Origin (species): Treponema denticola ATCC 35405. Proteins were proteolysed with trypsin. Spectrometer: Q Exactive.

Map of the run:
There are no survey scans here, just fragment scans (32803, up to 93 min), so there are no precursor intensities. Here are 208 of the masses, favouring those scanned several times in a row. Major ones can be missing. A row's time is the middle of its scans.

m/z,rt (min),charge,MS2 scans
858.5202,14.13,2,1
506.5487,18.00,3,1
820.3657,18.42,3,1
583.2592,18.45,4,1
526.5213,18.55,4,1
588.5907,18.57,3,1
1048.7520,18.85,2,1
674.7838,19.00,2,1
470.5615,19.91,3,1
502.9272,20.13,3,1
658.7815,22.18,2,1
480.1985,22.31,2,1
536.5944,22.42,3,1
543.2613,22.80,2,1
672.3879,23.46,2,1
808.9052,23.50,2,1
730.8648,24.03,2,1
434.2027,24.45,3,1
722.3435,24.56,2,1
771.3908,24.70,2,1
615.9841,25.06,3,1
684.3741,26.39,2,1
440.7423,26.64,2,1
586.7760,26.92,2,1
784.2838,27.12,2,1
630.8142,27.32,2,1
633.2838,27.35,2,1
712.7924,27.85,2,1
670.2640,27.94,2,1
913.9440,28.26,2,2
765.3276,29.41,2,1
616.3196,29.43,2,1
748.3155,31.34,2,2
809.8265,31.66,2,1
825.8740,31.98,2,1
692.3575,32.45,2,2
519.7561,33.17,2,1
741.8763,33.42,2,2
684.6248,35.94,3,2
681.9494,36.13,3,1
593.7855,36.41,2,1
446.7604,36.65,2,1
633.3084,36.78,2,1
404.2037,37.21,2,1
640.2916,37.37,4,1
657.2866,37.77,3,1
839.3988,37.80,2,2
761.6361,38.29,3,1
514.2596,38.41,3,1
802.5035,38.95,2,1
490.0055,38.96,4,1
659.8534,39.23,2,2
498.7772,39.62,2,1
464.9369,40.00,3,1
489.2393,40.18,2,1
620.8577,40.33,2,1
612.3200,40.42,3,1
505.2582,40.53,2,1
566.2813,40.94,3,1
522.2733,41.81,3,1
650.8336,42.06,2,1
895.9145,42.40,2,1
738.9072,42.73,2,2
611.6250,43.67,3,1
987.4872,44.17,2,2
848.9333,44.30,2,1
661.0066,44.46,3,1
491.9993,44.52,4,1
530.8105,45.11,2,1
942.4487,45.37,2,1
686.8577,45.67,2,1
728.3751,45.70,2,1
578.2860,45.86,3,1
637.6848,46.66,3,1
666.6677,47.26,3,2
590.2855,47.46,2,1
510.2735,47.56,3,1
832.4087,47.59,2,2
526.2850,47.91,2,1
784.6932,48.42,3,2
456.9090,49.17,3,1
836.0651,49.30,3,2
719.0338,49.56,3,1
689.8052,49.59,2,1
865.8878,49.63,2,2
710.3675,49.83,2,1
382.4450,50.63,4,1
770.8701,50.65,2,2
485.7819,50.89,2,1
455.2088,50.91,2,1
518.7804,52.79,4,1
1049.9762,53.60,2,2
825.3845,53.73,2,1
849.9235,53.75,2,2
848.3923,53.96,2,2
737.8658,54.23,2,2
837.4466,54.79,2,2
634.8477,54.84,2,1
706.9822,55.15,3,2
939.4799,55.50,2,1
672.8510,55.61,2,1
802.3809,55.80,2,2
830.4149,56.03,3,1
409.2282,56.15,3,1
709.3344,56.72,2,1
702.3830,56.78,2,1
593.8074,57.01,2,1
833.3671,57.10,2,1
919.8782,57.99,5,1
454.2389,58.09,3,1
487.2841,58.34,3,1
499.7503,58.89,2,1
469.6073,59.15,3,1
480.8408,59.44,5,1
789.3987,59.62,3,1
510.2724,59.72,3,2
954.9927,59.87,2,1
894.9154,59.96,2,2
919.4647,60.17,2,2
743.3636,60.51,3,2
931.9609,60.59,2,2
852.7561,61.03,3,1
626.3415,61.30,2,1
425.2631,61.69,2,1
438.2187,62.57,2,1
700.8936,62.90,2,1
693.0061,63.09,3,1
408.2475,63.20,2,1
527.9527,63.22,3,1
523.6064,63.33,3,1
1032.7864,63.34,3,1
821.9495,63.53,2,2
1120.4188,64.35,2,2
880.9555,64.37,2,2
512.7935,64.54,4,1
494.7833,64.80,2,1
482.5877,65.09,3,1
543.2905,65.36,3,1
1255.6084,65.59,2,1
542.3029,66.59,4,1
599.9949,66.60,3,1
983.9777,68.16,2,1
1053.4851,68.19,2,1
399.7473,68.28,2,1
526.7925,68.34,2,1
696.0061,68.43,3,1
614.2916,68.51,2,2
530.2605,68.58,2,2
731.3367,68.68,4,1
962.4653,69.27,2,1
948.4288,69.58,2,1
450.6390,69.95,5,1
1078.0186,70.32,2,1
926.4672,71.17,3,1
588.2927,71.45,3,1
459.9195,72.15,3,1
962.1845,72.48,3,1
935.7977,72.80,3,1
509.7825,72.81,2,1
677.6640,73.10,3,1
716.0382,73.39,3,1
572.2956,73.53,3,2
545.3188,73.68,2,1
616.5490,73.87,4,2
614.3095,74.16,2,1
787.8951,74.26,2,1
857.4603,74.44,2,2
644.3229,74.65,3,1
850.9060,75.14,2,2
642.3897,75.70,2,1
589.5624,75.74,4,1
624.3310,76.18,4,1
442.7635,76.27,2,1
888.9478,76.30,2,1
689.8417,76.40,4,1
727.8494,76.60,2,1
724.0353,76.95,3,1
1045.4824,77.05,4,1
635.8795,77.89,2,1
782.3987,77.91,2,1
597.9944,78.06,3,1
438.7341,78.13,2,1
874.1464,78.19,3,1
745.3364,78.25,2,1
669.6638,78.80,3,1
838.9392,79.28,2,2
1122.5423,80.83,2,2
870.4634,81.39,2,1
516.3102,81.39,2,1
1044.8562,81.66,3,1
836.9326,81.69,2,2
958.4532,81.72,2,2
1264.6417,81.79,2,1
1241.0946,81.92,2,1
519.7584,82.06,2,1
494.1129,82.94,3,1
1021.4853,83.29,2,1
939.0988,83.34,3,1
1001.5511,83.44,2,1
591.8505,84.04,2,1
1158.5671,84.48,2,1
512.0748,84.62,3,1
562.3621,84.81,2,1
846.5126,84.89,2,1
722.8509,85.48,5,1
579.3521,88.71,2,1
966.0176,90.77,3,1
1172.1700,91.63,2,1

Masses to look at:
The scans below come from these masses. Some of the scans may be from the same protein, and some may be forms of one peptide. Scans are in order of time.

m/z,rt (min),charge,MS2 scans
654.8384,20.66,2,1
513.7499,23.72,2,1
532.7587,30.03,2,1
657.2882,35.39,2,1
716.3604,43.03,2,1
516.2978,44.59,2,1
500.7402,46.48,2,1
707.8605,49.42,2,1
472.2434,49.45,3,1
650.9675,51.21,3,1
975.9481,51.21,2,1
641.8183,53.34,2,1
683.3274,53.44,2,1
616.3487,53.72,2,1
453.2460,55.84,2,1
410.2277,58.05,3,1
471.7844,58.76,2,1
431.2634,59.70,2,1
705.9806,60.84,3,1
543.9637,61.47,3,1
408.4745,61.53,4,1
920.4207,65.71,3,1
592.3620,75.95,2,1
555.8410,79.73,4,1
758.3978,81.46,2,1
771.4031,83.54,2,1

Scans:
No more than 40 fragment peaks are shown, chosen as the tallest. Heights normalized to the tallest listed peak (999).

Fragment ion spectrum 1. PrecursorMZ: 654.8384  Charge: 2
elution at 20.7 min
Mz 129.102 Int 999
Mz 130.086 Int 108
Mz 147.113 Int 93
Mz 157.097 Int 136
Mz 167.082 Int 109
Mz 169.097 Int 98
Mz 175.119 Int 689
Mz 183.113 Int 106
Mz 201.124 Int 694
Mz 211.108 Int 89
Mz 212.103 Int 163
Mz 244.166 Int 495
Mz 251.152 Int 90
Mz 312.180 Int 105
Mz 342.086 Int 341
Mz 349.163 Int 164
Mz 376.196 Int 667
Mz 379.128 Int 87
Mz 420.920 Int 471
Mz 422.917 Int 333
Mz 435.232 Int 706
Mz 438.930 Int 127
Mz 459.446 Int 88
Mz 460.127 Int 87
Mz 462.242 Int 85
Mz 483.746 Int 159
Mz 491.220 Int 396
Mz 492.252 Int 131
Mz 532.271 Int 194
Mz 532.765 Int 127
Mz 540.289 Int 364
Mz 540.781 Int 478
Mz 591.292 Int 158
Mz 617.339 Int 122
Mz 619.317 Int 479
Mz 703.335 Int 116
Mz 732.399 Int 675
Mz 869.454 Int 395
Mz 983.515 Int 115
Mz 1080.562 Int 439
Assignments:
175.119  y(1)
376.196  y(3)
491.220  y(4)
619.317  y(5)
732.399  y(6)
869.454  y(7)
435.232  y(7)++
983.515  y(8)
492.252  y(8)++
1080.562  y(9)
540.781  y(9)++
483.746  y(8)-NH3++
532.271  y(9)-NH3++
211.108  b(2)-H2O
201.124  a(2)
212.103  internal-PN
251.152  internal-HL
349.163  internal-PNH
462.242  internal-PNHL
Peptide matches:
  EVPNHLKDSNR	near certain, 99%
From: Replication-associated recombination protein A (TDE_0016, Q73RR9)

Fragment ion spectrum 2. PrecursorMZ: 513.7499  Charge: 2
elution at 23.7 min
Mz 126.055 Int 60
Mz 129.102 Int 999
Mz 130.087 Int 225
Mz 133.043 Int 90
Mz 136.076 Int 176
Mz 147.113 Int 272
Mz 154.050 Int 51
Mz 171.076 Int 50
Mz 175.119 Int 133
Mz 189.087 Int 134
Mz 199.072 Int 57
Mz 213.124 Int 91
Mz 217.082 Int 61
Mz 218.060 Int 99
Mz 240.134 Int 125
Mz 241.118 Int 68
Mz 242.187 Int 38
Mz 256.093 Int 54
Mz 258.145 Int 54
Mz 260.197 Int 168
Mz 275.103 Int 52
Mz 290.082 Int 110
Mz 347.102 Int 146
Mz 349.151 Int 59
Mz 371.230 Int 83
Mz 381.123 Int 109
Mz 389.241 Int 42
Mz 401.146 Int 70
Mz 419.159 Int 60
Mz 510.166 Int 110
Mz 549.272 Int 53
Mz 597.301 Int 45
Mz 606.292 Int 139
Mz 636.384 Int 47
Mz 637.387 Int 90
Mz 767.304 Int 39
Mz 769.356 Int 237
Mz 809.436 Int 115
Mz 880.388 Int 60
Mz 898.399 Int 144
Assignments:
147.113  y(1)
260.197  y(2)
389.241  y(3)
549.272  y(4)
606.292  y(5)
769.356  y(6)
898.399  y(7)
258.145  b(2)
767.304  b(6)
880.388  b(7)
129.102  y(1)-H2O
130.087  y(1)-NH3
242.187  y(2)-H2O
371.230  y(3)-H2O
240.134  b(2)-H2O
241.118  b(2)-NH3
347.102  internal-GC[+57.0215]E
381.123  internal-YGC[+57.0215]
510.166  internal-EYGC[+57.0215]
133.043  immonium C(cam)
136.076  immonium Y
Peptide matches:
  KEYGC[+57.0215]ELK	near certain, 99%
From: UDP-N-acetylmuramyl-tripeptide synthetase (murE, Q73PH4)

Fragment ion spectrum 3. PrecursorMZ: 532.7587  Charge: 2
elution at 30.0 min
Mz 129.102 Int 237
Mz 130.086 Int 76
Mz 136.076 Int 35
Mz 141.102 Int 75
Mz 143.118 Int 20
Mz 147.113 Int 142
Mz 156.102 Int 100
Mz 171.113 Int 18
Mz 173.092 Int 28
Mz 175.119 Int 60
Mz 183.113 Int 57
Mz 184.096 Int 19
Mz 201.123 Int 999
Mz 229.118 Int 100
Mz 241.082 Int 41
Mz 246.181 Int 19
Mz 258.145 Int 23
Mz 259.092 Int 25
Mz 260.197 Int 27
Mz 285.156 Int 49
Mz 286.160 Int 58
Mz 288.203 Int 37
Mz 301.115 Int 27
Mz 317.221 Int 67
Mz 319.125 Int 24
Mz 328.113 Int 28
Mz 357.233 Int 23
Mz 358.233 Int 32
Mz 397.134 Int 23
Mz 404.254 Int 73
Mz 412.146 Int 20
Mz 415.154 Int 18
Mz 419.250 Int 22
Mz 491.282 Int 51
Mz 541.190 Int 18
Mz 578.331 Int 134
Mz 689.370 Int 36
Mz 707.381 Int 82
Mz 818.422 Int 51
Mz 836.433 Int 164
Assignments:
147.113  y(1)
260.197  y(2)
317.221  y(3)
404.254  y(4)
491.282  y(5)
229.118  b(2)
129.102  y(1)-H2O
130.086  y(1)-NH3
201.123  a(2)
143.118  internal-GI-CO
171.113  internal-GI
241.082  internal-EE-H2O
258.145  internal-SGI
259.092  internal-EE
319.125  internal-SSSG
Peptide matches:
  DIEESSSGIK	very likely, 90%
From: UDP-N-acetylmuramyl-tripeptide synthetase (murE, Q73PH4)

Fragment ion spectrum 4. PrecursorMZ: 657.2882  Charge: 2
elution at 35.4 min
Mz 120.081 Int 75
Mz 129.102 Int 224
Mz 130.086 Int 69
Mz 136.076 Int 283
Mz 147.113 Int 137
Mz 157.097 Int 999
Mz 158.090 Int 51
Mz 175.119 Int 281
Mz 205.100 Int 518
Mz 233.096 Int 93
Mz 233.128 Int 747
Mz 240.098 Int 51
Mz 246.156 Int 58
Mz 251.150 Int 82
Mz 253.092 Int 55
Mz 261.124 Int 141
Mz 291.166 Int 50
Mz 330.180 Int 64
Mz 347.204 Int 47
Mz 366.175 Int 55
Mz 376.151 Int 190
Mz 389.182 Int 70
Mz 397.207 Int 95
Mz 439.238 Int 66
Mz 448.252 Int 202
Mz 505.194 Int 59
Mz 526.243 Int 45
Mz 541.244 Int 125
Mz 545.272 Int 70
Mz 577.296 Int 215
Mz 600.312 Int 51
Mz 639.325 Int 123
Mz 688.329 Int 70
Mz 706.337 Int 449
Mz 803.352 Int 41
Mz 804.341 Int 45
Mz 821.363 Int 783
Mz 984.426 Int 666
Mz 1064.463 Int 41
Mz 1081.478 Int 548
Assignments:
175.119  y(1)
246.156  y(2)
347.204  y(3)
448.252  y(4)
577.296  y(5)
706.337  y(6)
821.363  y(7)
984.426  y(8)
1081.478  y(9)
541.244  y(9)++
233.096  b(2)
158.090  y(1)-NH3
330.180  y(3)-NH3
688.329  y(6)-H2O
803.352  y(7)-H2O
804.341  y(7)-NH3
1064.463  y(9)-NH3
205.100  a(2)
233.128  internal-PY-CO
261.124  internal-PY
376.151  internal-PYD
505.194  internal-PYDE
136.076  immonium Y
Peptide matches:
  TMPYDEETTAR	near certain, 99%
From: UDP-N-acetylmuramyl-tripeptide synthetase (murE, Q73PH4)

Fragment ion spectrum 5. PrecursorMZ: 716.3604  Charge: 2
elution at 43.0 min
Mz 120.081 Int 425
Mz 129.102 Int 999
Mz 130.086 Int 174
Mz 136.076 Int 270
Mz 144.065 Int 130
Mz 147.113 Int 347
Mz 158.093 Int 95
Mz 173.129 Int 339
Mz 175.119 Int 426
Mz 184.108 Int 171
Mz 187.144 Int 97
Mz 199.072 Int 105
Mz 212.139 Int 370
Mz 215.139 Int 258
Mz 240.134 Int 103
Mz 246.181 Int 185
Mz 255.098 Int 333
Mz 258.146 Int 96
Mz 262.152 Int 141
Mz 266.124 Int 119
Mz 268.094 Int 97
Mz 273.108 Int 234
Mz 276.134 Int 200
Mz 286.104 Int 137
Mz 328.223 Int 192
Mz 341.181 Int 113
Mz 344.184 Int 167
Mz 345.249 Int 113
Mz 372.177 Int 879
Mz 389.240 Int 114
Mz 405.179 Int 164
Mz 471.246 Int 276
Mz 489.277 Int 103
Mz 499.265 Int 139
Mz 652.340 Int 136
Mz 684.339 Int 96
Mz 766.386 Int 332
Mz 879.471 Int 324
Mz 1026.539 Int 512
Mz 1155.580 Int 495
Assignments:
175.119  y(1)
489.277  y(4)
652.340  y(5)
766.386  y(6)
879.471  y(7)
1026.539  y(8)
1155.580  y(9)
276.134  b(2)
405.179  b(3)
158.093  y(1)-NH3
212.139  b(2)-CH4SO
341.181  b(3)-CH4SO
120.081  immonium F
136.076  immonium Y
Peptide matches:
  M[+15.9949]KEFLNYNTVR selected as M+1	near certain, 99%
From: Phosphoribosyl transferase domain protein (TDE_1545, Q73MG3)

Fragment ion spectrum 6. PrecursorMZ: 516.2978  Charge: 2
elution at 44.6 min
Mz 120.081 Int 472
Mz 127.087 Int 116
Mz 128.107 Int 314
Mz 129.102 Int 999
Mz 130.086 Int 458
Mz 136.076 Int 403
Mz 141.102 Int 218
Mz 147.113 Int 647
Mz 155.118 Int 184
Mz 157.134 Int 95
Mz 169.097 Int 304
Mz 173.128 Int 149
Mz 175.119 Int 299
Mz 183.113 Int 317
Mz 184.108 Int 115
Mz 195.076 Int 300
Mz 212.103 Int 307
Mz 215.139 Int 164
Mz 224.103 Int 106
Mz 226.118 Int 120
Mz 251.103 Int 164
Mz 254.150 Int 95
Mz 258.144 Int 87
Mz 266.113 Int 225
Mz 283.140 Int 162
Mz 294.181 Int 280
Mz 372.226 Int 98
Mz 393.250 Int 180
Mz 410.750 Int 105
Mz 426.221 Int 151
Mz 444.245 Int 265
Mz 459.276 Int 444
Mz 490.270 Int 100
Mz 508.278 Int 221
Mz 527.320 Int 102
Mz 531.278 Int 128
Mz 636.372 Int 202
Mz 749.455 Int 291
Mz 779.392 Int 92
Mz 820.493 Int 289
Assignments:
147.113  y(1)
294.181  y(2)
393.250  y(3)
508.278  y(4)
636.372  y(5)
749.455  y(6)
820.493  y(7)
410.750  y(7)++
459.276  y(8)++
212.103  b(2)
283.140  b(3)
129.102  y(1)-H2O
130.086  y(1)-NH3
490.270  y(4)-H2O
195.076  b(2)-NH3
266.113  b(3)-NH3
254.150  b(5)-NH3++
184.108  a(2)
141.102  internal-PA-CO
169.097  internal-PA
120.081  immonium F
Peptide matches:
  NPALKDVFK	near certain, 99%
From: Phosphoribosyl transferase domain protein (TDE_1545, Q73MG3)

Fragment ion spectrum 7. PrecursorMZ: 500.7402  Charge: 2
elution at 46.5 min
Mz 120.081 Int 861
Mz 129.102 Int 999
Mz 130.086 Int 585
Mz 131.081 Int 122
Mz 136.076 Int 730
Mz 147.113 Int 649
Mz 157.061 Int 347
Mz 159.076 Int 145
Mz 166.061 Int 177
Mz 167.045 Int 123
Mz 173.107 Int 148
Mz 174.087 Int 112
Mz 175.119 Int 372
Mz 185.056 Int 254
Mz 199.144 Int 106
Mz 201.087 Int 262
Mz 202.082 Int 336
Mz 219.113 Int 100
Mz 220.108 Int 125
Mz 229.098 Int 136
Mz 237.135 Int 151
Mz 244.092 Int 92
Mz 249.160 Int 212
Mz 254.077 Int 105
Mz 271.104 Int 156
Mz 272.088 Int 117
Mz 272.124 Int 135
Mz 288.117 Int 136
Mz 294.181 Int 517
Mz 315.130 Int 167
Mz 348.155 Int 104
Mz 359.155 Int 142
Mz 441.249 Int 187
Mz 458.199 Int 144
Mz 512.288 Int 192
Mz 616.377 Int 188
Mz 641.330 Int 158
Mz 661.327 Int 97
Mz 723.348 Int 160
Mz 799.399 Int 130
Assignments:
147.113  y(1)
294.181  y(2)
441.249  y(3)
512.288  y(4)
641.330  y(5)
799.399  y(7)
202.082  b(2)
129.102  y(1)-H2O
130.086  y(1)-NH3
185.056  b(2)-NH3
271.104  b(3)-H2O
272.088  b(3)-NH3
174.087  a(2)
131.081  internal-SA-CO
159.076  internal-SA
201.087  internal-AE
219.113  internal-AF
272.124  internal-AEA
288.117  internal-SAE
348.155  internal-EAF
359.155  internal-SAEA
120.081  immonium F
Peptide matches:
  SNSAEAFFK	near certain, 99%
From: Replication-associated recombination protein A (TDE_0016, Q73RR9)

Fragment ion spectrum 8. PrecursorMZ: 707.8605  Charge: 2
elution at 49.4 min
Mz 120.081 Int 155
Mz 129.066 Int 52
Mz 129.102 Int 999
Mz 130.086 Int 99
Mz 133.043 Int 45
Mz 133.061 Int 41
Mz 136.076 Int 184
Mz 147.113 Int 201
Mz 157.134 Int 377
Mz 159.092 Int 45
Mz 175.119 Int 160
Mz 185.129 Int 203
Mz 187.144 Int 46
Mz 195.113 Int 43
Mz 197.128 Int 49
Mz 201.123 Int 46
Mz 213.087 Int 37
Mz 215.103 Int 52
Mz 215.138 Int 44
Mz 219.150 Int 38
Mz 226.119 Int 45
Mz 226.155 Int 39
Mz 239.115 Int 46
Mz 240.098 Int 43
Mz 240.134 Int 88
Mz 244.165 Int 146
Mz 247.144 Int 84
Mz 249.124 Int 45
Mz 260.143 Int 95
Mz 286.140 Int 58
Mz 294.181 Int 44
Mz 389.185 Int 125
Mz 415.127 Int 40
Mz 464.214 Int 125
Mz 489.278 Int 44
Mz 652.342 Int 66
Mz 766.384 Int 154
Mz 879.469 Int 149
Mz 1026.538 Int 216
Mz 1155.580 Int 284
Assignments:
175.119  y(1)
489.278  y(4)
652.342  y(5)
766.384  y(6)
879.469  y(7)
1026.538  y(8)
1155.580  y(9)
260.143  b(2)
389.185  b(3)
120.081  immonium F
136.076  immonium Y
Peptide matches:
  MKEFLNYNTVR	near certain, 99%
From: Phosphoribosyl transferase domain protein (TDE_1545, Q73MG3)

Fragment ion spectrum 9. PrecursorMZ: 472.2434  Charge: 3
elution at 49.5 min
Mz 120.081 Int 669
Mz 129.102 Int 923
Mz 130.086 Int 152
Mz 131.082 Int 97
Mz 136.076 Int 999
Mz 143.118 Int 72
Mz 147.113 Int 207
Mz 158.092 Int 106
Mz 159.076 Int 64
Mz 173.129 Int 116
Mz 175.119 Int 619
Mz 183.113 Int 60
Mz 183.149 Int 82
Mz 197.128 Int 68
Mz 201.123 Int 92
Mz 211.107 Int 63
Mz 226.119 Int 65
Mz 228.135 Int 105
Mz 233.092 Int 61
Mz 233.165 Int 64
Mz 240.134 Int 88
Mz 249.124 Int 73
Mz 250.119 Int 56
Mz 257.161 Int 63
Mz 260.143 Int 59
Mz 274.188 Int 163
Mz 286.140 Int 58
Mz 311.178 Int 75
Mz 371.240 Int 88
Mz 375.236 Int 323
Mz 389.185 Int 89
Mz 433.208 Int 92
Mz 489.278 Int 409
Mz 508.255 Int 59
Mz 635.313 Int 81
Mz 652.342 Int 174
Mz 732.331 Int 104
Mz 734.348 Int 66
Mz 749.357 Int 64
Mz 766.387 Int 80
Same neutral mass as scan 8, in a different charge state and at about the same time. Shared peaks include scan 8's b(2), b(3), y(1), y(4), y(5) and y(6).
Assignments:
175.119  y(1)
274.188  y(2)
375.236  y(3)
489.278  y(4)
652.342  y(5)
766.387  y(6)
260.143  b(2)
389.185  b(3)
158.092  y(1)-NH3
257.161  y(2)-NH3
635.313  y(5)-NH3
749.357  y(6)-NH3
173.129  internal-TV-CO
183.113  internal-TV-H2O
201.123  internal-TV
228.135  internal-LN
120.081  immonium F
136.076  immonium Y
Peptide matches:
  MKEFLNYNTVR	near certain, 98%
From: Phosphoribosyl transferase domain protein (TDE_1545, Q73MG3)

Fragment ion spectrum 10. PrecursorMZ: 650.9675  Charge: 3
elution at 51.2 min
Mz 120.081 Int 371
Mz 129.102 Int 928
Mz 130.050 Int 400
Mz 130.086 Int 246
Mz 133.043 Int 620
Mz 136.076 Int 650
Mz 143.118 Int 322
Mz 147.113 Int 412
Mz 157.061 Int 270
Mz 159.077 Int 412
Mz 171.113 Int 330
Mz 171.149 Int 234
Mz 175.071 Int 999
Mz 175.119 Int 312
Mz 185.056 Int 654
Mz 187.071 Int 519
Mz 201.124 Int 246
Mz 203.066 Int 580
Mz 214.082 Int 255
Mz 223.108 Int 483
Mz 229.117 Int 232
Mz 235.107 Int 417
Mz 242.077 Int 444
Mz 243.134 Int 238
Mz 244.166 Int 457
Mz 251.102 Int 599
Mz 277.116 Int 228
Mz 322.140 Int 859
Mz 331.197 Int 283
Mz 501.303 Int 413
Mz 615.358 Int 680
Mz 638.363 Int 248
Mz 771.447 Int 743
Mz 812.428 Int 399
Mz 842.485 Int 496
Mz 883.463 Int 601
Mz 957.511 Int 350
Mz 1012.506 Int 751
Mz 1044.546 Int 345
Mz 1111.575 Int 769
Assignments:
147.113  y(1)
244.166  y(2)
331.197  y(3)
501.303  y(5)
638.363  y(6)
812.428  y(8)
883.463  y(9)
1012.506  y(10)
1111.575  y(11)
203.066  b(2)
129.102  y(1)-H2O
130.086  y(1)-NH3
185.056  b(2)-H2O
242.077  b(3)-H2O
175.071  a(2)
143.118  internal-AV-CO
159.077  internal-AS
171.113  internal-AV
201.124  internal-LS
223.108  internal-SY-CO
229.117  internal-VE
235.107  internal-YA
251.102  internal-SY
322.140  internal-SYA
133.043  immonium C(cam)
136.076  immonium Y
Peptide matches:
  DSGC[+57.0215]SYAVVEASSHGLSPK	near certain, 99%
From: UDP-N-acetylmuramyl-tripeptide synthetase (murE, Q73PH4)

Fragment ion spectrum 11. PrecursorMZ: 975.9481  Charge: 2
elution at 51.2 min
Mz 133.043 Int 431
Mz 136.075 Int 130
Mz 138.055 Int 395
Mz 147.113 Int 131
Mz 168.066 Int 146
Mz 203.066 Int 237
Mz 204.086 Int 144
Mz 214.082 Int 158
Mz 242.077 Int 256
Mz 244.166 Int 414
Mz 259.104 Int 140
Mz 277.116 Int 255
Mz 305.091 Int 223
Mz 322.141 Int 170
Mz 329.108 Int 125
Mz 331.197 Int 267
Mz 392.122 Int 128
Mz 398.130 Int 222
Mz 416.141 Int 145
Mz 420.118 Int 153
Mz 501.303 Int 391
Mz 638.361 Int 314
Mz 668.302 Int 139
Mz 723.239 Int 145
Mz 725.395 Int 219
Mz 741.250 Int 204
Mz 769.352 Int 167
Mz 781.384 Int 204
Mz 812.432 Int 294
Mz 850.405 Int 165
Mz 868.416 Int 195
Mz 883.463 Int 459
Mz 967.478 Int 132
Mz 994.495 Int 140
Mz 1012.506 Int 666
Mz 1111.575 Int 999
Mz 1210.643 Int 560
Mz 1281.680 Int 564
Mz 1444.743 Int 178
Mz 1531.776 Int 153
The same neutral mass as scan 10, in a different charge state and at about the same time. Shared peaks include that scan's y(2), y(3), y(5), y(6), y(8), y(9), y(10) and y(11).
Assignments:
147.113  y(1)
244.166  y(2)
331.197  y(3)
501.303  y(5)
638.361  y(6)
725.395  y(7)
812.432  y(8)
883.463  y(9)
1012.506  y(10)
1111.575  y(11)
1210.643  y(12)
1281.680  y(13)
1444.743  y(14)
1531.776  y(15)
203.066  b(2)
420.118  b(4)
741.250  b(7)
994.495  y(10)-H2O
242.077  b(3)-H2O
723.239  b(7)-H2O
392.122  a(4)
305.091  internal-SGC[+57.0215]
322.141  internal-SYA
133.043  immonium C(cam)
136.075  immonium Y
Peptide matches:
  DSGC[+57.0215]SYAVVEASSHGLSPK	near certain, 99%
From: UDP-N-acetylmuramyl-tripeptide synthetase (murE, Q73PH4)

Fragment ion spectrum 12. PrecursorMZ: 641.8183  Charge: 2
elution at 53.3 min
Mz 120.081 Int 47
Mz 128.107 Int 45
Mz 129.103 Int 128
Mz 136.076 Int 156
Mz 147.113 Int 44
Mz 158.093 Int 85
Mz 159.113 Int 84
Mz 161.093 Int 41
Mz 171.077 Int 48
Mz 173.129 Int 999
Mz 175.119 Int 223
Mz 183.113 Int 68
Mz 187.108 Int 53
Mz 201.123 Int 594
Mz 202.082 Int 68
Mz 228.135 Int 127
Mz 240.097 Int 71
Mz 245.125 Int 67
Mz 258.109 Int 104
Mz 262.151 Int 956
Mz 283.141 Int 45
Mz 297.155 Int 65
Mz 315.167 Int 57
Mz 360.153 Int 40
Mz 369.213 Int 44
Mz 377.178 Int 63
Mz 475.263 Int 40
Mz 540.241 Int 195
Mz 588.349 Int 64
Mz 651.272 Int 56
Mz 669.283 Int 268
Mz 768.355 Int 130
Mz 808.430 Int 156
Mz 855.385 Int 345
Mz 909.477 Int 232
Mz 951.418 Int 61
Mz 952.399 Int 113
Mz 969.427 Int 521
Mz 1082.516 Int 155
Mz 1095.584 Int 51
Assignments:
175.119  y(1)
262.151  y(2)
377.178  y(3)
540.241  y(4)
669.283  y(5)
768.355  y(6)
855.385  y(7)
969.427  y(8)
1082.516  y(9)
201.123  b(2)
158.093  y(1)-NH3
245.125  y(2)-NH3
360.153  y(3)-NH3
651.272  y(5)-H2O
951.418  y(8)-H2O
952.399  y(8)-NH3
183.113  b(2)-H2O
173.129  a(2)
159.113  internal-SV-CO
187.108  internal-SV
202.082  internal-NS
228.135  internal-IN
297.155  internal-INS-H2O
315.167  internal-INS
136.076  immonium Y
Peptide matches:
  SLINSVEYDSR	near certain, 99%
From: UDP-N-acetylmuramyl-tripeptide synthetase (murE, Q73PH4)

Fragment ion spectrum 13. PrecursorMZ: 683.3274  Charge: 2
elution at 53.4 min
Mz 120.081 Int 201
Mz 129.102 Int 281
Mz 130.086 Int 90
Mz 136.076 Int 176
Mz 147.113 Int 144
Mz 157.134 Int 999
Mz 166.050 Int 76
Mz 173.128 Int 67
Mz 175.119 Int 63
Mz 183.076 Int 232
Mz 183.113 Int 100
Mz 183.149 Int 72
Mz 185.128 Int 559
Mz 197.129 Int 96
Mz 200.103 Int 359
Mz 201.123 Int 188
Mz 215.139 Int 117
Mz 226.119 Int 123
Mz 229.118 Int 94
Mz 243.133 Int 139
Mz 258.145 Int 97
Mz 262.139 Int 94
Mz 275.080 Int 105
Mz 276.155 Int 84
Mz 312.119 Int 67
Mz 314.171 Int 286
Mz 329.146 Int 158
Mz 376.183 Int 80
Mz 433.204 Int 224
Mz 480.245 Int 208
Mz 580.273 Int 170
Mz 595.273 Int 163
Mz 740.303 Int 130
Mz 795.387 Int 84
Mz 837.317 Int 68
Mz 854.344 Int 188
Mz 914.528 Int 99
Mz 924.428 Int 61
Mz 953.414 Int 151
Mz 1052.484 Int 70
Assignments:
147.113  y(1)
262.139  y(2)
376.183  y(3)
433.204  y(4)
580.273  y(5)
740.303  y(6)
854.344  y(7)
953.414  y(8)
1052.484  y(9)
185.128  b(2)
314.171  b(3)
129.102  y(1)-H2O
130.086  y(1)-NH3
837.317  y(7)-NH3
157.134  a(2)
201.123  internal-EV-CO
215.139  internal-IE-CO
229.118  internal-EV
243.133  internal-IE
275.080  internal-NC[+57.0215]
120.081  immonium F
Peptide matches:
  AIEVVNC[+57.0215]FGNDK	near certain, 99%
From: UDP-N-acetylmuramyl-tripeptide synthetase (murE, Q73PH4)

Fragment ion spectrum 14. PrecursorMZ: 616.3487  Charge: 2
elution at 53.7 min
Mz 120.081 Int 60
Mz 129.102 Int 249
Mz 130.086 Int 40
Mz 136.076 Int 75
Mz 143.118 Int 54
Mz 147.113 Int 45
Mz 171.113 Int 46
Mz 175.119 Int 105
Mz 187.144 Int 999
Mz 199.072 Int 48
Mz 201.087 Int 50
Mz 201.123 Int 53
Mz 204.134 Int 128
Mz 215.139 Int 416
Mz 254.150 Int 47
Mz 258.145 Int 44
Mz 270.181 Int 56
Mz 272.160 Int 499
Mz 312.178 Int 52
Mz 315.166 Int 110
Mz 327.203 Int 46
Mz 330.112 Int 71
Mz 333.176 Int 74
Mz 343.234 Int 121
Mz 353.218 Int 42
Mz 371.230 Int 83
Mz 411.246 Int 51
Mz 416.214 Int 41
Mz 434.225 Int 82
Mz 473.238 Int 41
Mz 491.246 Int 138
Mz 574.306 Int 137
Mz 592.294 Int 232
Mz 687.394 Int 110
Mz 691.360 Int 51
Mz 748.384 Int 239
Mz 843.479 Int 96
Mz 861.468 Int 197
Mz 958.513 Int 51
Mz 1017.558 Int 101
Assignments:
147.113  y(1)
204.134  y(2)
333.176  y(3)
434.225  y(4)
491.246  y(5)
592.294  y(6)
691.360  y(7)
748.384  y(8)
861.468  y(9)
1017.558  y(11)
215.139  b(2)
272.160  b(3)
371.230  b(4)
129.102  y(1)-H2O
130.086  y(1)-NH3
315.166  y(3)-H2O
416.214  y(4)-H2O
473.238  y(5)-H2O
254.150  b(3)-H2O
353.218  b(4)-H2O
187.144  a(2)
343.234  a(4)
143.118  internal-LG-CO
171.113  internal-LG
201.123  internal-VT
258.145  internal-GVT
270.181  internal-LGV
327.203  internal-GVIG
Peptide matches:
  TLGVIGVTGTEGK	near certain, 99%
From: UDP-N-acetylmuramyl-tripeptide synthetase (murE, Q73PH4)
Probable co-eluting peptide: ESMAEVNEDGVIYVHR/3 at m/z 616.62, with y(1) 175.119, y(2) 312.178, y(3) 411.246, y(4) 574.306, y(5) 687.394, y(7) 843.479, y(8) 958.513

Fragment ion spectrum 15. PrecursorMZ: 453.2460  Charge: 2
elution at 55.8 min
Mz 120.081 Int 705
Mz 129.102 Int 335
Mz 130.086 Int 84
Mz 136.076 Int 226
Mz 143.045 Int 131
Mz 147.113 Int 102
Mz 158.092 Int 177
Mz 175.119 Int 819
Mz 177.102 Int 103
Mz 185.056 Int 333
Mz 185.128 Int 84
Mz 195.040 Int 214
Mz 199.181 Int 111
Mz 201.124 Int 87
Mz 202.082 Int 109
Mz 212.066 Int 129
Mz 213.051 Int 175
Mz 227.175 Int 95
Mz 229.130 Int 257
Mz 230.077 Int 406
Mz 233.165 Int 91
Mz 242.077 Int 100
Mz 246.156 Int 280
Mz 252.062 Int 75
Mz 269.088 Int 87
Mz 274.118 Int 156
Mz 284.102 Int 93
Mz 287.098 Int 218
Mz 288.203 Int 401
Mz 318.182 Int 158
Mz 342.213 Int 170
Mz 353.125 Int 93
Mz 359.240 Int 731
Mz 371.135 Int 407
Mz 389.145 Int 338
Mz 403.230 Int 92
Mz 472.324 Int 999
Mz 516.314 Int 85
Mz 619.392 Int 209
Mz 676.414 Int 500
Assignments:
175.119  y(1)
246.156  y(2)
359.240  y(3)
472.324  y(4)
619.392  y(5)
676.414  y(6)
230.077  b(2)
287.098  b(3)
158.092  y(1)-NH3
229.130  y(2)-NH3
342.213  y(3)-NH3
212.066  b(2)-H2O
213.051  b(2)-NH3
269.088  b(3)-H2O
202.082  a(2)
185.128  internal-LA
199.181  internal-IL-CO
227.175  internal-IL
318.182  internal-GFI
120.081  immonium F
Peptide matches:
  DNGFILAR	near certain, 99%
From: Phosphoribosyl transferase domain protein (TDE_1545, Q73MG3)

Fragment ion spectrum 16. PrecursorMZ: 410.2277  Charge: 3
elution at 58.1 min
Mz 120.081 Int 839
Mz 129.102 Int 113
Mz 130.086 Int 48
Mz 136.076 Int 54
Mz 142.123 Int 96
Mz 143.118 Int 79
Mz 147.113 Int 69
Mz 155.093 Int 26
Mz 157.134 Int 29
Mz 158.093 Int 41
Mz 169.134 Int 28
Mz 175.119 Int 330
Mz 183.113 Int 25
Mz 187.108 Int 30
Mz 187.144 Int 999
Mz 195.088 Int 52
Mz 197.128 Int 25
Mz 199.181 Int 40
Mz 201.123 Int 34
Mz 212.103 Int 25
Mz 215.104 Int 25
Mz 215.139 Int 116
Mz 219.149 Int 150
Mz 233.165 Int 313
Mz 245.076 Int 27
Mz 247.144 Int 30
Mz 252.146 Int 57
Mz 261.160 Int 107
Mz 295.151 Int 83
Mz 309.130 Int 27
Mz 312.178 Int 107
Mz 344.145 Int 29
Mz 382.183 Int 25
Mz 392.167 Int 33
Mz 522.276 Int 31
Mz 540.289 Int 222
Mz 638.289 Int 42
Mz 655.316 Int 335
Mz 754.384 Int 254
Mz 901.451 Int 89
Assignments:
175.119  y(1)
312.178  y(2)
540.289  y(4)
655.316  y(5)
754.384  y(6)
901.451  y(7)
215.139  b(2)
158.093  y(1)-NH3
295.151  y(2)-NH3
522.276  y(4)-H2O
638.289  y(5)-NH3
197.128  b(2)-H2O
187.144  a(2)
187.108  internal-VD-CO
215.104  internal-VD
219.149  internal-FV-CO
233.165  internal-LF-CO
245.076  internal-DE
247.144  internal-FV
261.160  internal-LF
344.145  internal-VDE
120.081  immonium F
Peptide matches:
  TILFVDEVHR	near certain, 99%
From: Replication-associated recombination protein A (TDE_0016, Q73RR9)

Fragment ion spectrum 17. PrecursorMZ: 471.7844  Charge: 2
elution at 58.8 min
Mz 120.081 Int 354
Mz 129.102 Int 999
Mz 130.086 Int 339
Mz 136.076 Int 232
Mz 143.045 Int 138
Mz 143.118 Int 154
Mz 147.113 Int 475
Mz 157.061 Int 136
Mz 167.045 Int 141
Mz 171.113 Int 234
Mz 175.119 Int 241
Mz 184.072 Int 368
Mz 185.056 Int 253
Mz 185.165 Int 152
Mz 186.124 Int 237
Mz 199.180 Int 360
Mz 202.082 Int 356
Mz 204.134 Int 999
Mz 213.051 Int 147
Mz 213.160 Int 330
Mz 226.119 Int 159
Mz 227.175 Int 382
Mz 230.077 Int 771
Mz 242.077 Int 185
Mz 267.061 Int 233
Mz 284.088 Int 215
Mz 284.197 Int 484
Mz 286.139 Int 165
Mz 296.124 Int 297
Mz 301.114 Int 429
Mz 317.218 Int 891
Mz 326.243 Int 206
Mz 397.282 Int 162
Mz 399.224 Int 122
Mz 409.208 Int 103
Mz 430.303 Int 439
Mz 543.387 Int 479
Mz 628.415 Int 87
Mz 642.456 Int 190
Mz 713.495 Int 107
Assignments:
147.113  y(1)
204.134  y(2)
317.218  y(3)
430.303  y(4)
543.387  y(5)
642.456  y(6)
713.495  y(7)
230.077  b(2)
301.114  b(3)
129.102  y(1)-H2O
130.086  y(1)-NH3
186.124  y(2)-H2O
213.051  b(2)-NH3
284.088  b(3)-NH3
202.082  a(2)
143.118  internal-AV-CO
171.113  internal-AV
185.165  internal-VL-CO
199.180  internal-LL-CO
213.160  internal-VL
227.175  internal-LL
284.197  internal-AVL
286.139  internal-DAV
326.243  internal-VLL
397.282  internal-AVLL
399.224  internal-DAVL
Peptide matches:
  NDAVLLLGK	near certain, 99%
From: UDP-N-acetylmuramyl-tripeptide synthetase (murE, Q73PH4)

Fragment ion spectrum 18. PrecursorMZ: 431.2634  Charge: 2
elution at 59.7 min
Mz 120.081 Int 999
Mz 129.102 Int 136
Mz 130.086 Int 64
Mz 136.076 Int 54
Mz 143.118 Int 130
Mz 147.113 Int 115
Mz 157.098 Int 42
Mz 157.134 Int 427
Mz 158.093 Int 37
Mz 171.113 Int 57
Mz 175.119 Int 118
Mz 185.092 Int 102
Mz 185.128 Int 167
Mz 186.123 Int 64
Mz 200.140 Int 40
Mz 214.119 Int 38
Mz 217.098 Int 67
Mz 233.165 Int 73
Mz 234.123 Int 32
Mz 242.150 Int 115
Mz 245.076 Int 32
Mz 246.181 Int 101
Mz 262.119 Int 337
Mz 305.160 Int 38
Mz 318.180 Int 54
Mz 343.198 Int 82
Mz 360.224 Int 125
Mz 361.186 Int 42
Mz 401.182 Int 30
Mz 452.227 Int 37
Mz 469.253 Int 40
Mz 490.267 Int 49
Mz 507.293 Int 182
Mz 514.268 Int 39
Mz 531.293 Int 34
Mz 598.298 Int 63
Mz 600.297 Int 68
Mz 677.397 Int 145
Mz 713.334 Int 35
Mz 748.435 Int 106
Assignments:
147.113  y(1)
246.181  y(2)
360.224  y(3)
507.293  y(4)
677.397  y(6)
748.435  y(7)
185.128  b(2)
242.150  b(3)
129.102  y(1)-H2O
130.086  y(1)-NH3
343.198  y(3)-NH3
490.267  y(4)-NH3
157.134  a(2)
143.118  internal-GI-CO
171.113  internal-GI
186.123  internal-NV-CO
214.119  internal-NV
234.123  internal-FN-CO
262.119  internal-FN
318.180  internal-GIF
361.186  internal-FNV
120.081  immonium F
Peptide matches:
  LAGIFNVK	near certain, 99%
From: UDP-N-acetylmuramyl-tripeptide synthetase (murE, Q73PH4)

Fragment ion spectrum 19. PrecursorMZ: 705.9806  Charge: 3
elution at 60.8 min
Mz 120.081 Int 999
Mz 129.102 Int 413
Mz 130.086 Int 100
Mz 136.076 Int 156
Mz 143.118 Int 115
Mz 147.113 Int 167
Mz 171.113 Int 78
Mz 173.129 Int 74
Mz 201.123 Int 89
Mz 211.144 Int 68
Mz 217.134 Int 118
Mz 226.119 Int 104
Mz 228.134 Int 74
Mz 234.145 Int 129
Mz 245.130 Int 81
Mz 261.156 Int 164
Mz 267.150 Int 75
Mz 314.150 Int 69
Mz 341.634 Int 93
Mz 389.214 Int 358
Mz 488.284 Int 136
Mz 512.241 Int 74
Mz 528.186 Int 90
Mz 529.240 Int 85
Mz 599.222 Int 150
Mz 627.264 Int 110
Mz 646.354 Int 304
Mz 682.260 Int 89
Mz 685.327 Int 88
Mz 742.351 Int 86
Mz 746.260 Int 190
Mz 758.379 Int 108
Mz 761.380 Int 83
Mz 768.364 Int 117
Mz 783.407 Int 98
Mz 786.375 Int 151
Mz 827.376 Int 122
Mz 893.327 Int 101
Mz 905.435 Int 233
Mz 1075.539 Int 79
Assignments: no ion series assigned
Peptide matches: unknown
Some peaks fit a peptide that may have been co-isolated: DM[+15.9949]HQAM[+15.9949]FFGLGSDGTVGANK/3 at m/z 705.65, with y(1) 147.113, y(2) 261.156, y(4) 389.214, y(5) 488.284, b(4) 528.186, b(5) 599.222, y(7) 646.354, b(6) 746.260, y(8) 761.380, b(7) 893.327, y(10) 905.435, y(12) 1075.539

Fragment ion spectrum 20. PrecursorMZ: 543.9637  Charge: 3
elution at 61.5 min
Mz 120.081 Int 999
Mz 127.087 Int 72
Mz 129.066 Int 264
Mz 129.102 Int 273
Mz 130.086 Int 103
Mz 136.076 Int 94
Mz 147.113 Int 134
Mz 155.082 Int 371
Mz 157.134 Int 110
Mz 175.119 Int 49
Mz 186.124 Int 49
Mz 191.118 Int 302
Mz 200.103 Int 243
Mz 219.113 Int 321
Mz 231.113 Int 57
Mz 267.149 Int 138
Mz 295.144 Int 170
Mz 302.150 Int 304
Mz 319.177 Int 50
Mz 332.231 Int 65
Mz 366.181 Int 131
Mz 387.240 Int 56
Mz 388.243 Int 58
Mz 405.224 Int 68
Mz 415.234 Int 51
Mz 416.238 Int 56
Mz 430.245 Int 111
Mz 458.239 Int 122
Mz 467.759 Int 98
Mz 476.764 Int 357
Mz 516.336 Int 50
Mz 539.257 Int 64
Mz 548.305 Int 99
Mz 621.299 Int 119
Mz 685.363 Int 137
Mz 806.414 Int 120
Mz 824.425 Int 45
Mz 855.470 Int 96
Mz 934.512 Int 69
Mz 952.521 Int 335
Assignments:
147.113  y(1)
332.231  y(3)
548.305  y(5)
685.363  y(6)
855.470  y(8)
952.521  y(9)
476.764  y(9)++
129.066  b(2)
200.103  b(3)
129.102  y(1)-H2O
130.086  y(1)-NH3
934.512  y(9)-H2O
467.759  y(9)-H2O++
127.087  internal-PG-CO
155.082  internal-PG
186.124  internal-GK
191.118  internal-AF-CO
219.113  internal-AF
267.149  internal-FF-CO
295.144  internal-FF
366.181  internal-AFF
405.224  internal-PGIH
621.299  internal-PGIHTD
120.081  immonium F
Peptide matches:
  GAAFFALPGIHTDGKK	near certain, 99%
From: UDP-N-acetylmuramyl-tripeptide synthetase (murE, Q73PH4)

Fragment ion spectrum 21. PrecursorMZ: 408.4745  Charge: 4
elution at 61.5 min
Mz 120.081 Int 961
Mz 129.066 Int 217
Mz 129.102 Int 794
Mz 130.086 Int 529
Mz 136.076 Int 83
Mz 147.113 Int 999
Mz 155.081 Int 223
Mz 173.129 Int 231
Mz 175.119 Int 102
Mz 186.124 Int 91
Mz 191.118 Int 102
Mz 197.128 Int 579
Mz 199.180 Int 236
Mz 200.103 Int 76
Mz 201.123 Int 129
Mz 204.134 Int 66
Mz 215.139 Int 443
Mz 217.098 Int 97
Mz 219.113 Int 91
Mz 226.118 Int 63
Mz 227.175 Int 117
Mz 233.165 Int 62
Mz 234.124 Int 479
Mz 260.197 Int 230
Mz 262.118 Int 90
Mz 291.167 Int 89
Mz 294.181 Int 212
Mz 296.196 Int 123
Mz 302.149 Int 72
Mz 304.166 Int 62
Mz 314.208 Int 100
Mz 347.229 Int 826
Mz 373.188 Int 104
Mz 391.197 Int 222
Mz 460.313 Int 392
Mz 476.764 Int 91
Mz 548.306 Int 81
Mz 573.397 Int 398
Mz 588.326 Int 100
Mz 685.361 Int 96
Assignments:
147.113  y(1)
548.306  y(5)
685.361  y(6)
476.764  y(9)++
129.066  b(2)
200.103  b(3)
129.102  y(1)-H2O
130.086  y(1)-NH3
120.081  immonium F
Peptide matches:
  GAAFFALPGIHTDGKK selected as M+1	likely, 75%
From: UDP-N-acetylmuramyl-tripeptide synthetase (murE, Q73PH4), if the peptide is right

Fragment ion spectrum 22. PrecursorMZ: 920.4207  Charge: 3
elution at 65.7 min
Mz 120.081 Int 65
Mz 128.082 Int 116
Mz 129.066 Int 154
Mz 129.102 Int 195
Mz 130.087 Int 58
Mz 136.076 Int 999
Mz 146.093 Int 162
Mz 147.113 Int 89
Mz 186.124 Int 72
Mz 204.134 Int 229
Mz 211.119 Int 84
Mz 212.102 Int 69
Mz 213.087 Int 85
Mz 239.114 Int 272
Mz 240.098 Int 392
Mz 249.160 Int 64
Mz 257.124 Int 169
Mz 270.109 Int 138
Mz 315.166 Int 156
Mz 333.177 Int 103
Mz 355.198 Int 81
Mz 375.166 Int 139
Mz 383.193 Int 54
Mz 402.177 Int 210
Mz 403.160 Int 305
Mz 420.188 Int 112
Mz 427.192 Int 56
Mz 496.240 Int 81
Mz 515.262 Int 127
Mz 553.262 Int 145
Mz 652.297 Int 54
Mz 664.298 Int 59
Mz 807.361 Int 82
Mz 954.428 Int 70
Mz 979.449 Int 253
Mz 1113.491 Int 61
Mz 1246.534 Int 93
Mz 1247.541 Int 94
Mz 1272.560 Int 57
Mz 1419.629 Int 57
Assignments:
147.113  y(1)
204.134  y(2)
333.177  y(3)
496.240  y(4)
553.262  y(5)
979.449  y(9)
257.124  b(2)
420.188  b(3)
129.102  y(1)-H2O
130.087  y(1)-NH3
186.124  y(2)-H2O
315.166  y(3)-H2O
664.298  y(6)-NH3
239.114  b(2)-H2O
240.098  b(2)-NH3
402.177  b(3)-H2O
403.160  b(3)-NH3
515.262  b(4)-H2O
213.087  internal-PD
270.109  internal-PDG
383.193  internal-LPDG
427.192  internal-PSNQ
120.081  immonium F
136.076  immonium Y
Peptide matches:
  QQYLPDGLEGTHFYEPSNQGYEGK selected as M+2	very likely, 90%
From: Replication-associated recombination protein A (TDE_0016, Q73RR9)

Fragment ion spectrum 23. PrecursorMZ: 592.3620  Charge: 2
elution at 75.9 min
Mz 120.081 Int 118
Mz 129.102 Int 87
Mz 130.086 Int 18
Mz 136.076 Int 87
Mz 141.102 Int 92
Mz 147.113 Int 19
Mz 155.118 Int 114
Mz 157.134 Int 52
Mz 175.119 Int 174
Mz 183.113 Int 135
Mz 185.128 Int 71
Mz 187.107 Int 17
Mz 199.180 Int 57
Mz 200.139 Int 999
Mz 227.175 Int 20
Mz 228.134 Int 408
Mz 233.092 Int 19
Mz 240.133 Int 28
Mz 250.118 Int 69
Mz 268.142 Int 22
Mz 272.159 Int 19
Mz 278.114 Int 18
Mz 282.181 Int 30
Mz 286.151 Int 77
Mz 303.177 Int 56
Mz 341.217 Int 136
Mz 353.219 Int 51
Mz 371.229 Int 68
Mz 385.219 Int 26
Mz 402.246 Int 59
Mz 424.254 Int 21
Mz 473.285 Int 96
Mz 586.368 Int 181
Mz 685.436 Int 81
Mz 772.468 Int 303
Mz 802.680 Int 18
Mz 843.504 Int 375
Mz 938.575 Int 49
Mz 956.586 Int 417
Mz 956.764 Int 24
Assignments:
175.119  y(1)
303.177  y(2)
402.246  y(3)
473.285  y(4)
586.368  y(5)
685.436  y(6)
772.468  y(7)
843.504  y(8)
956.586  y(9)
228.134  b(2)
341.217  b(3)
286.151  y(2)-NH3
385.219  y(3)-NH3
938.575  y(9)-H2O
200.139  a(2)
157.134  internal-LA-CO
185.128  internal-LA
187.107  internal-SV
199.180  internal-IL-CO
227.175  internal-IL
272.159  internal-LAS
371.229  internal-LASV
Peptide matches:
  NILASVLAVQR	near certain, 99%
From: UDP-N-acetylmuramyl-tripeptide synthetase (murE, Q73PH4)

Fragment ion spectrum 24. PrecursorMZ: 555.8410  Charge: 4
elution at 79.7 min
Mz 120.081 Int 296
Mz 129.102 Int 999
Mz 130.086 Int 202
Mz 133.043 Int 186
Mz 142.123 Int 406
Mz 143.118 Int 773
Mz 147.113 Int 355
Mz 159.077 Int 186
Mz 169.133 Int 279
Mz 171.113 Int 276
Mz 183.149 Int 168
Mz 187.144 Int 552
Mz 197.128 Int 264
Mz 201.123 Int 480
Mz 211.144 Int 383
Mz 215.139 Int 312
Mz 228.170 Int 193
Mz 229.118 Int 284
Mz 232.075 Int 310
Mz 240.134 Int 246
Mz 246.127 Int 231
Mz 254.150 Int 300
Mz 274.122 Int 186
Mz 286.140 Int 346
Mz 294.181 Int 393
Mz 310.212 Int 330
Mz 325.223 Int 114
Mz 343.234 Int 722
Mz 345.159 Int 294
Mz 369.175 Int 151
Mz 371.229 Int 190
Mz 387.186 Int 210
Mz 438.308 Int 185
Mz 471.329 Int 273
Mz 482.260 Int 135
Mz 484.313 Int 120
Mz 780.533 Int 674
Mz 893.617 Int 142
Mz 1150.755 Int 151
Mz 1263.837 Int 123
Assignments:
147.113  y(1)
343.234  y(3)
471.329  y(4)
780.533  y(7)
893.617  y(8)
1150.755  y(10)
1263.837  y(11)
215.139  b(2)
129.102  y(1)-H2O
130.086  y(1)-NH3
228.170  y(2)-H2O
325.223  y(3)-H2O
197.128  b(2)-H2O
254.150  b(3)-H2O
482.260  b(5)-H2O
187.144  a(2)
286.140  internal-GLD
310.212  internal-PLV
345.159  internal-IAC[+57.0215]
371.229  internal-IEK
387.186  internal-TGLD
438.308  internal-PLVK
484.313  internal-IIEK
133.043  immonium C(cam)
Peptide matches:
  ITGLDIAC[+57.0215]IIEKLPLVKPVK	very likely, 90%
From: UDP-N-acetylmuramyl-tripeptide synthetase (murE, Q73PH4)

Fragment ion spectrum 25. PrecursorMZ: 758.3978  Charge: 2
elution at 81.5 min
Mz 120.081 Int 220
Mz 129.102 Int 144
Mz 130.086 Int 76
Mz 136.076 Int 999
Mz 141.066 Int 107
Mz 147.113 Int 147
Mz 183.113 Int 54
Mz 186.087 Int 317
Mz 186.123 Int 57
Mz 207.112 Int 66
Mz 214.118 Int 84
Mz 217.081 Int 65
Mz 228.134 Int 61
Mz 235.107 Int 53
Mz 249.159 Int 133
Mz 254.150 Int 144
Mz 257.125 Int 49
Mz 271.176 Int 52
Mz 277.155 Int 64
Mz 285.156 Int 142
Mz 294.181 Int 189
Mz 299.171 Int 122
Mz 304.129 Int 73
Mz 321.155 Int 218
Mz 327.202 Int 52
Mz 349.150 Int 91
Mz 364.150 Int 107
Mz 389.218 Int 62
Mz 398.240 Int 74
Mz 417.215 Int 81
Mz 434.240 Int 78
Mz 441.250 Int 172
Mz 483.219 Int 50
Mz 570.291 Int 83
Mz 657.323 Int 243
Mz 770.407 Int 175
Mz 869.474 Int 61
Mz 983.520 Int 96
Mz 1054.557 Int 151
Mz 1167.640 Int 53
Assignments:
147.113  y(1)
294.181  y(2)
441.250  y(3)
570.291  y(4)
657.323  y(5)
770.407  y(6)
869.474  y(7)
983.520  y(8)
1054.557  y(9)
1167.640  y(10)
186.087  b(3)
349.150  b(4)
129.102  y(1)-H2O
130.086  y(1)-NH3
277.155  y(2)-NH3
321.155  a(4)
186.123  internal-NV-CO
207.112  internal-AY-CO
214.118  internal-NV
217.081  internal-SE
235.107  internal-AY
285.156  internal-ANV
299.171  internal-LAN
327.202  internal-NVI
364.150  internal-SEF
398.240  internal-LANV
120.081  immonium F
136.076  immonium Y
Peptide matches:
  GGAYLANVISEFFK	near certain, 99%
From: Phosphoribosyl transferase domain protein (TDE_1545, Q73MG3)

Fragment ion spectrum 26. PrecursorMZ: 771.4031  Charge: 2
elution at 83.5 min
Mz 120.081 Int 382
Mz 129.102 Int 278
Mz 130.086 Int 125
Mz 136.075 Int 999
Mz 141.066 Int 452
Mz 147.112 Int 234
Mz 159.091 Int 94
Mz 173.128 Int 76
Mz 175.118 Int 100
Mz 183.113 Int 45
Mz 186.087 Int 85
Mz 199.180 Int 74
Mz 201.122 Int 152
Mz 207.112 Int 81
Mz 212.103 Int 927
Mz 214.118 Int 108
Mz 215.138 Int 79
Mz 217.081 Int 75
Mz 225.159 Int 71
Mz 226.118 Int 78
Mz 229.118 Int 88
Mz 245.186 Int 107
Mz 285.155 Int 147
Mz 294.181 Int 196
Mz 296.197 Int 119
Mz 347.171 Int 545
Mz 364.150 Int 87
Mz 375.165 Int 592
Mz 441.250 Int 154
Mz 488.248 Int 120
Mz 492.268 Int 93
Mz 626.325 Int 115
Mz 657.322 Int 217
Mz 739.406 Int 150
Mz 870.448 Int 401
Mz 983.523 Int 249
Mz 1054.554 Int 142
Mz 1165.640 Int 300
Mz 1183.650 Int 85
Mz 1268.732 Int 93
Against scan 25, this peptide measures about 26.01 Da heavier. Recurring here: that scan's y(1), y(2), y(3), y(5), y(8) and y(9). Shifted by that mass: that scan's b(3) to 212.103, b(4) to 375.165.
Assignments:
147.112  y(1)
294.181  y(2)
441.250  y(3)
657.322  y(5)
983.523  y(8)
492.268  y(8)++
1054.554  y(9)
141.066  b(2)
212.103  b(3)
375.165  b(4)
488.248  b(5)
129.102  y(1)-H2O
130.086  y(1)-NH3
347.171  a(4)
173.128  internal-IS-CO
183.113  internal-IS-H2O
186.087  internal-AN
201.122  internal-IS
214.118  internal-NV
217.081  internal-SE
285.155  internal-ANV
364.150  internal-SEF
120.081  immonium F
136.075  immonium Y
Peptide matches:
  [+26.0157]-GGAYLANVISEFFK	very likely, 90%
From: Phosphoribosyl transferase domain protein (TDE_1545, Q73MG3)

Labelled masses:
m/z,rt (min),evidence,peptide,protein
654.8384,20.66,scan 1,EVPNHLKDSNR,Replication-associated recombination protein A (Q73RR9)
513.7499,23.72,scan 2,KEYGC[+57.0215]ELK,murE
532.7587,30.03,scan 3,DIEESSSGIK,murE
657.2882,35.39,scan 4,TMPYDEETTAR,murE
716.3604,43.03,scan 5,M[+15.9949]KEFLNYNTVR selected as M+1,Phosphoribosyl transferase domain protein (Q73MG3)
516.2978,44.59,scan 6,NPALKDVFK,Phosphoribosyl transferase domain protein (Q73MG3)
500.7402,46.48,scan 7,SNSAEAFFK,Replication-associated recombination protein A (Q73RR9)
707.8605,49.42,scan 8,MKEFLNYNTVR,Phosphoribosyl transferase domain protein (Q73MG3)
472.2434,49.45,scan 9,MKEFLNYNTVR,Phosphoribosyl transferase domain protein (Q73MG3)
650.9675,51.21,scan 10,DSGC[+57.0215]SYAVVEASSHGLSPK,murE
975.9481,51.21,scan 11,DSGC[+57.0215]SYAVVEASSHGLSPK,murE
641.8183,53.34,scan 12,SLINSVEYDSR,murE
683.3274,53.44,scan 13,AIEVVNC[+57.0215]FGNDK,murE
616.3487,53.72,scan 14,TLGVIGVTGTEGK,murE
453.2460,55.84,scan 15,DNGFILAR,Phosphoribosyl transferase domain protein (Q73MG3)
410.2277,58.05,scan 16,TILFVDEVHR,Replication-associated recombination protein A (Q73RR9)
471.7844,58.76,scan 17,NDAVLLLGK,murE
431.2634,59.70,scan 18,LAGIFNVK,murE
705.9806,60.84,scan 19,unlabelled,-
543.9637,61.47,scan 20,GAAFFALPGIHTDGKK,murE
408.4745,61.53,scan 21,GAAFFALPGIHTDGKK selected as M+1 (uncertain),"murE, if the peptide is right"
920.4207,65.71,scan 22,QQYLPDGLEGTHFYEPSNQGYEGK selected as M+2,Replication-associated recombination protein A (Q73RR9)
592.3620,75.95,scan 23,NILASVLAVQR,murE
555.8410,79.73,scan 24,ITGLDIAC[+57.0215]IIEKLPLVKPVK,murE
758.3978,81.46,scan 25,GGAYLANVISEFFK,Phosphoribosyl transferase domain protein (Q73MG3)
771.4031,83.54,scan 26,[+26.0157]-GGAYLANVISEFFK,Phosphoribosyl transferase domain protein (Q73MG3)

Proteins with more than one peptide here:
- Scans 1, 7, 16 and 22: 4 peptides of Replication-associated recombination protein A (TDE_0016, Q73RR9). These scans cover residues 112-121, 354-362, 373-383 and 407-430 of its 441 residues.
- Scans 2, 3, 4, 10, 11, 12, 13, 14, 17, 18, 20, 23 and 24: 12 peptides of UDP-N-acetylmuramyl-tripeptide synthetase (murE, Q73PH4). These scans cover residues 13-35, 51-66, 119-131, 187-205, 302-311, 321-367, 491-499 and 511-521 of its 532 residues. Scan 21 may belong here too.
- Scans 5, 6, 8, 9, 15, 25 and 26: 4 peptides of Phosphoribosyl transferase domain protein (TDE_1545, Q73MG3). These scans cover residues 1-19, 37-50 and 188-196 of its 200 residues.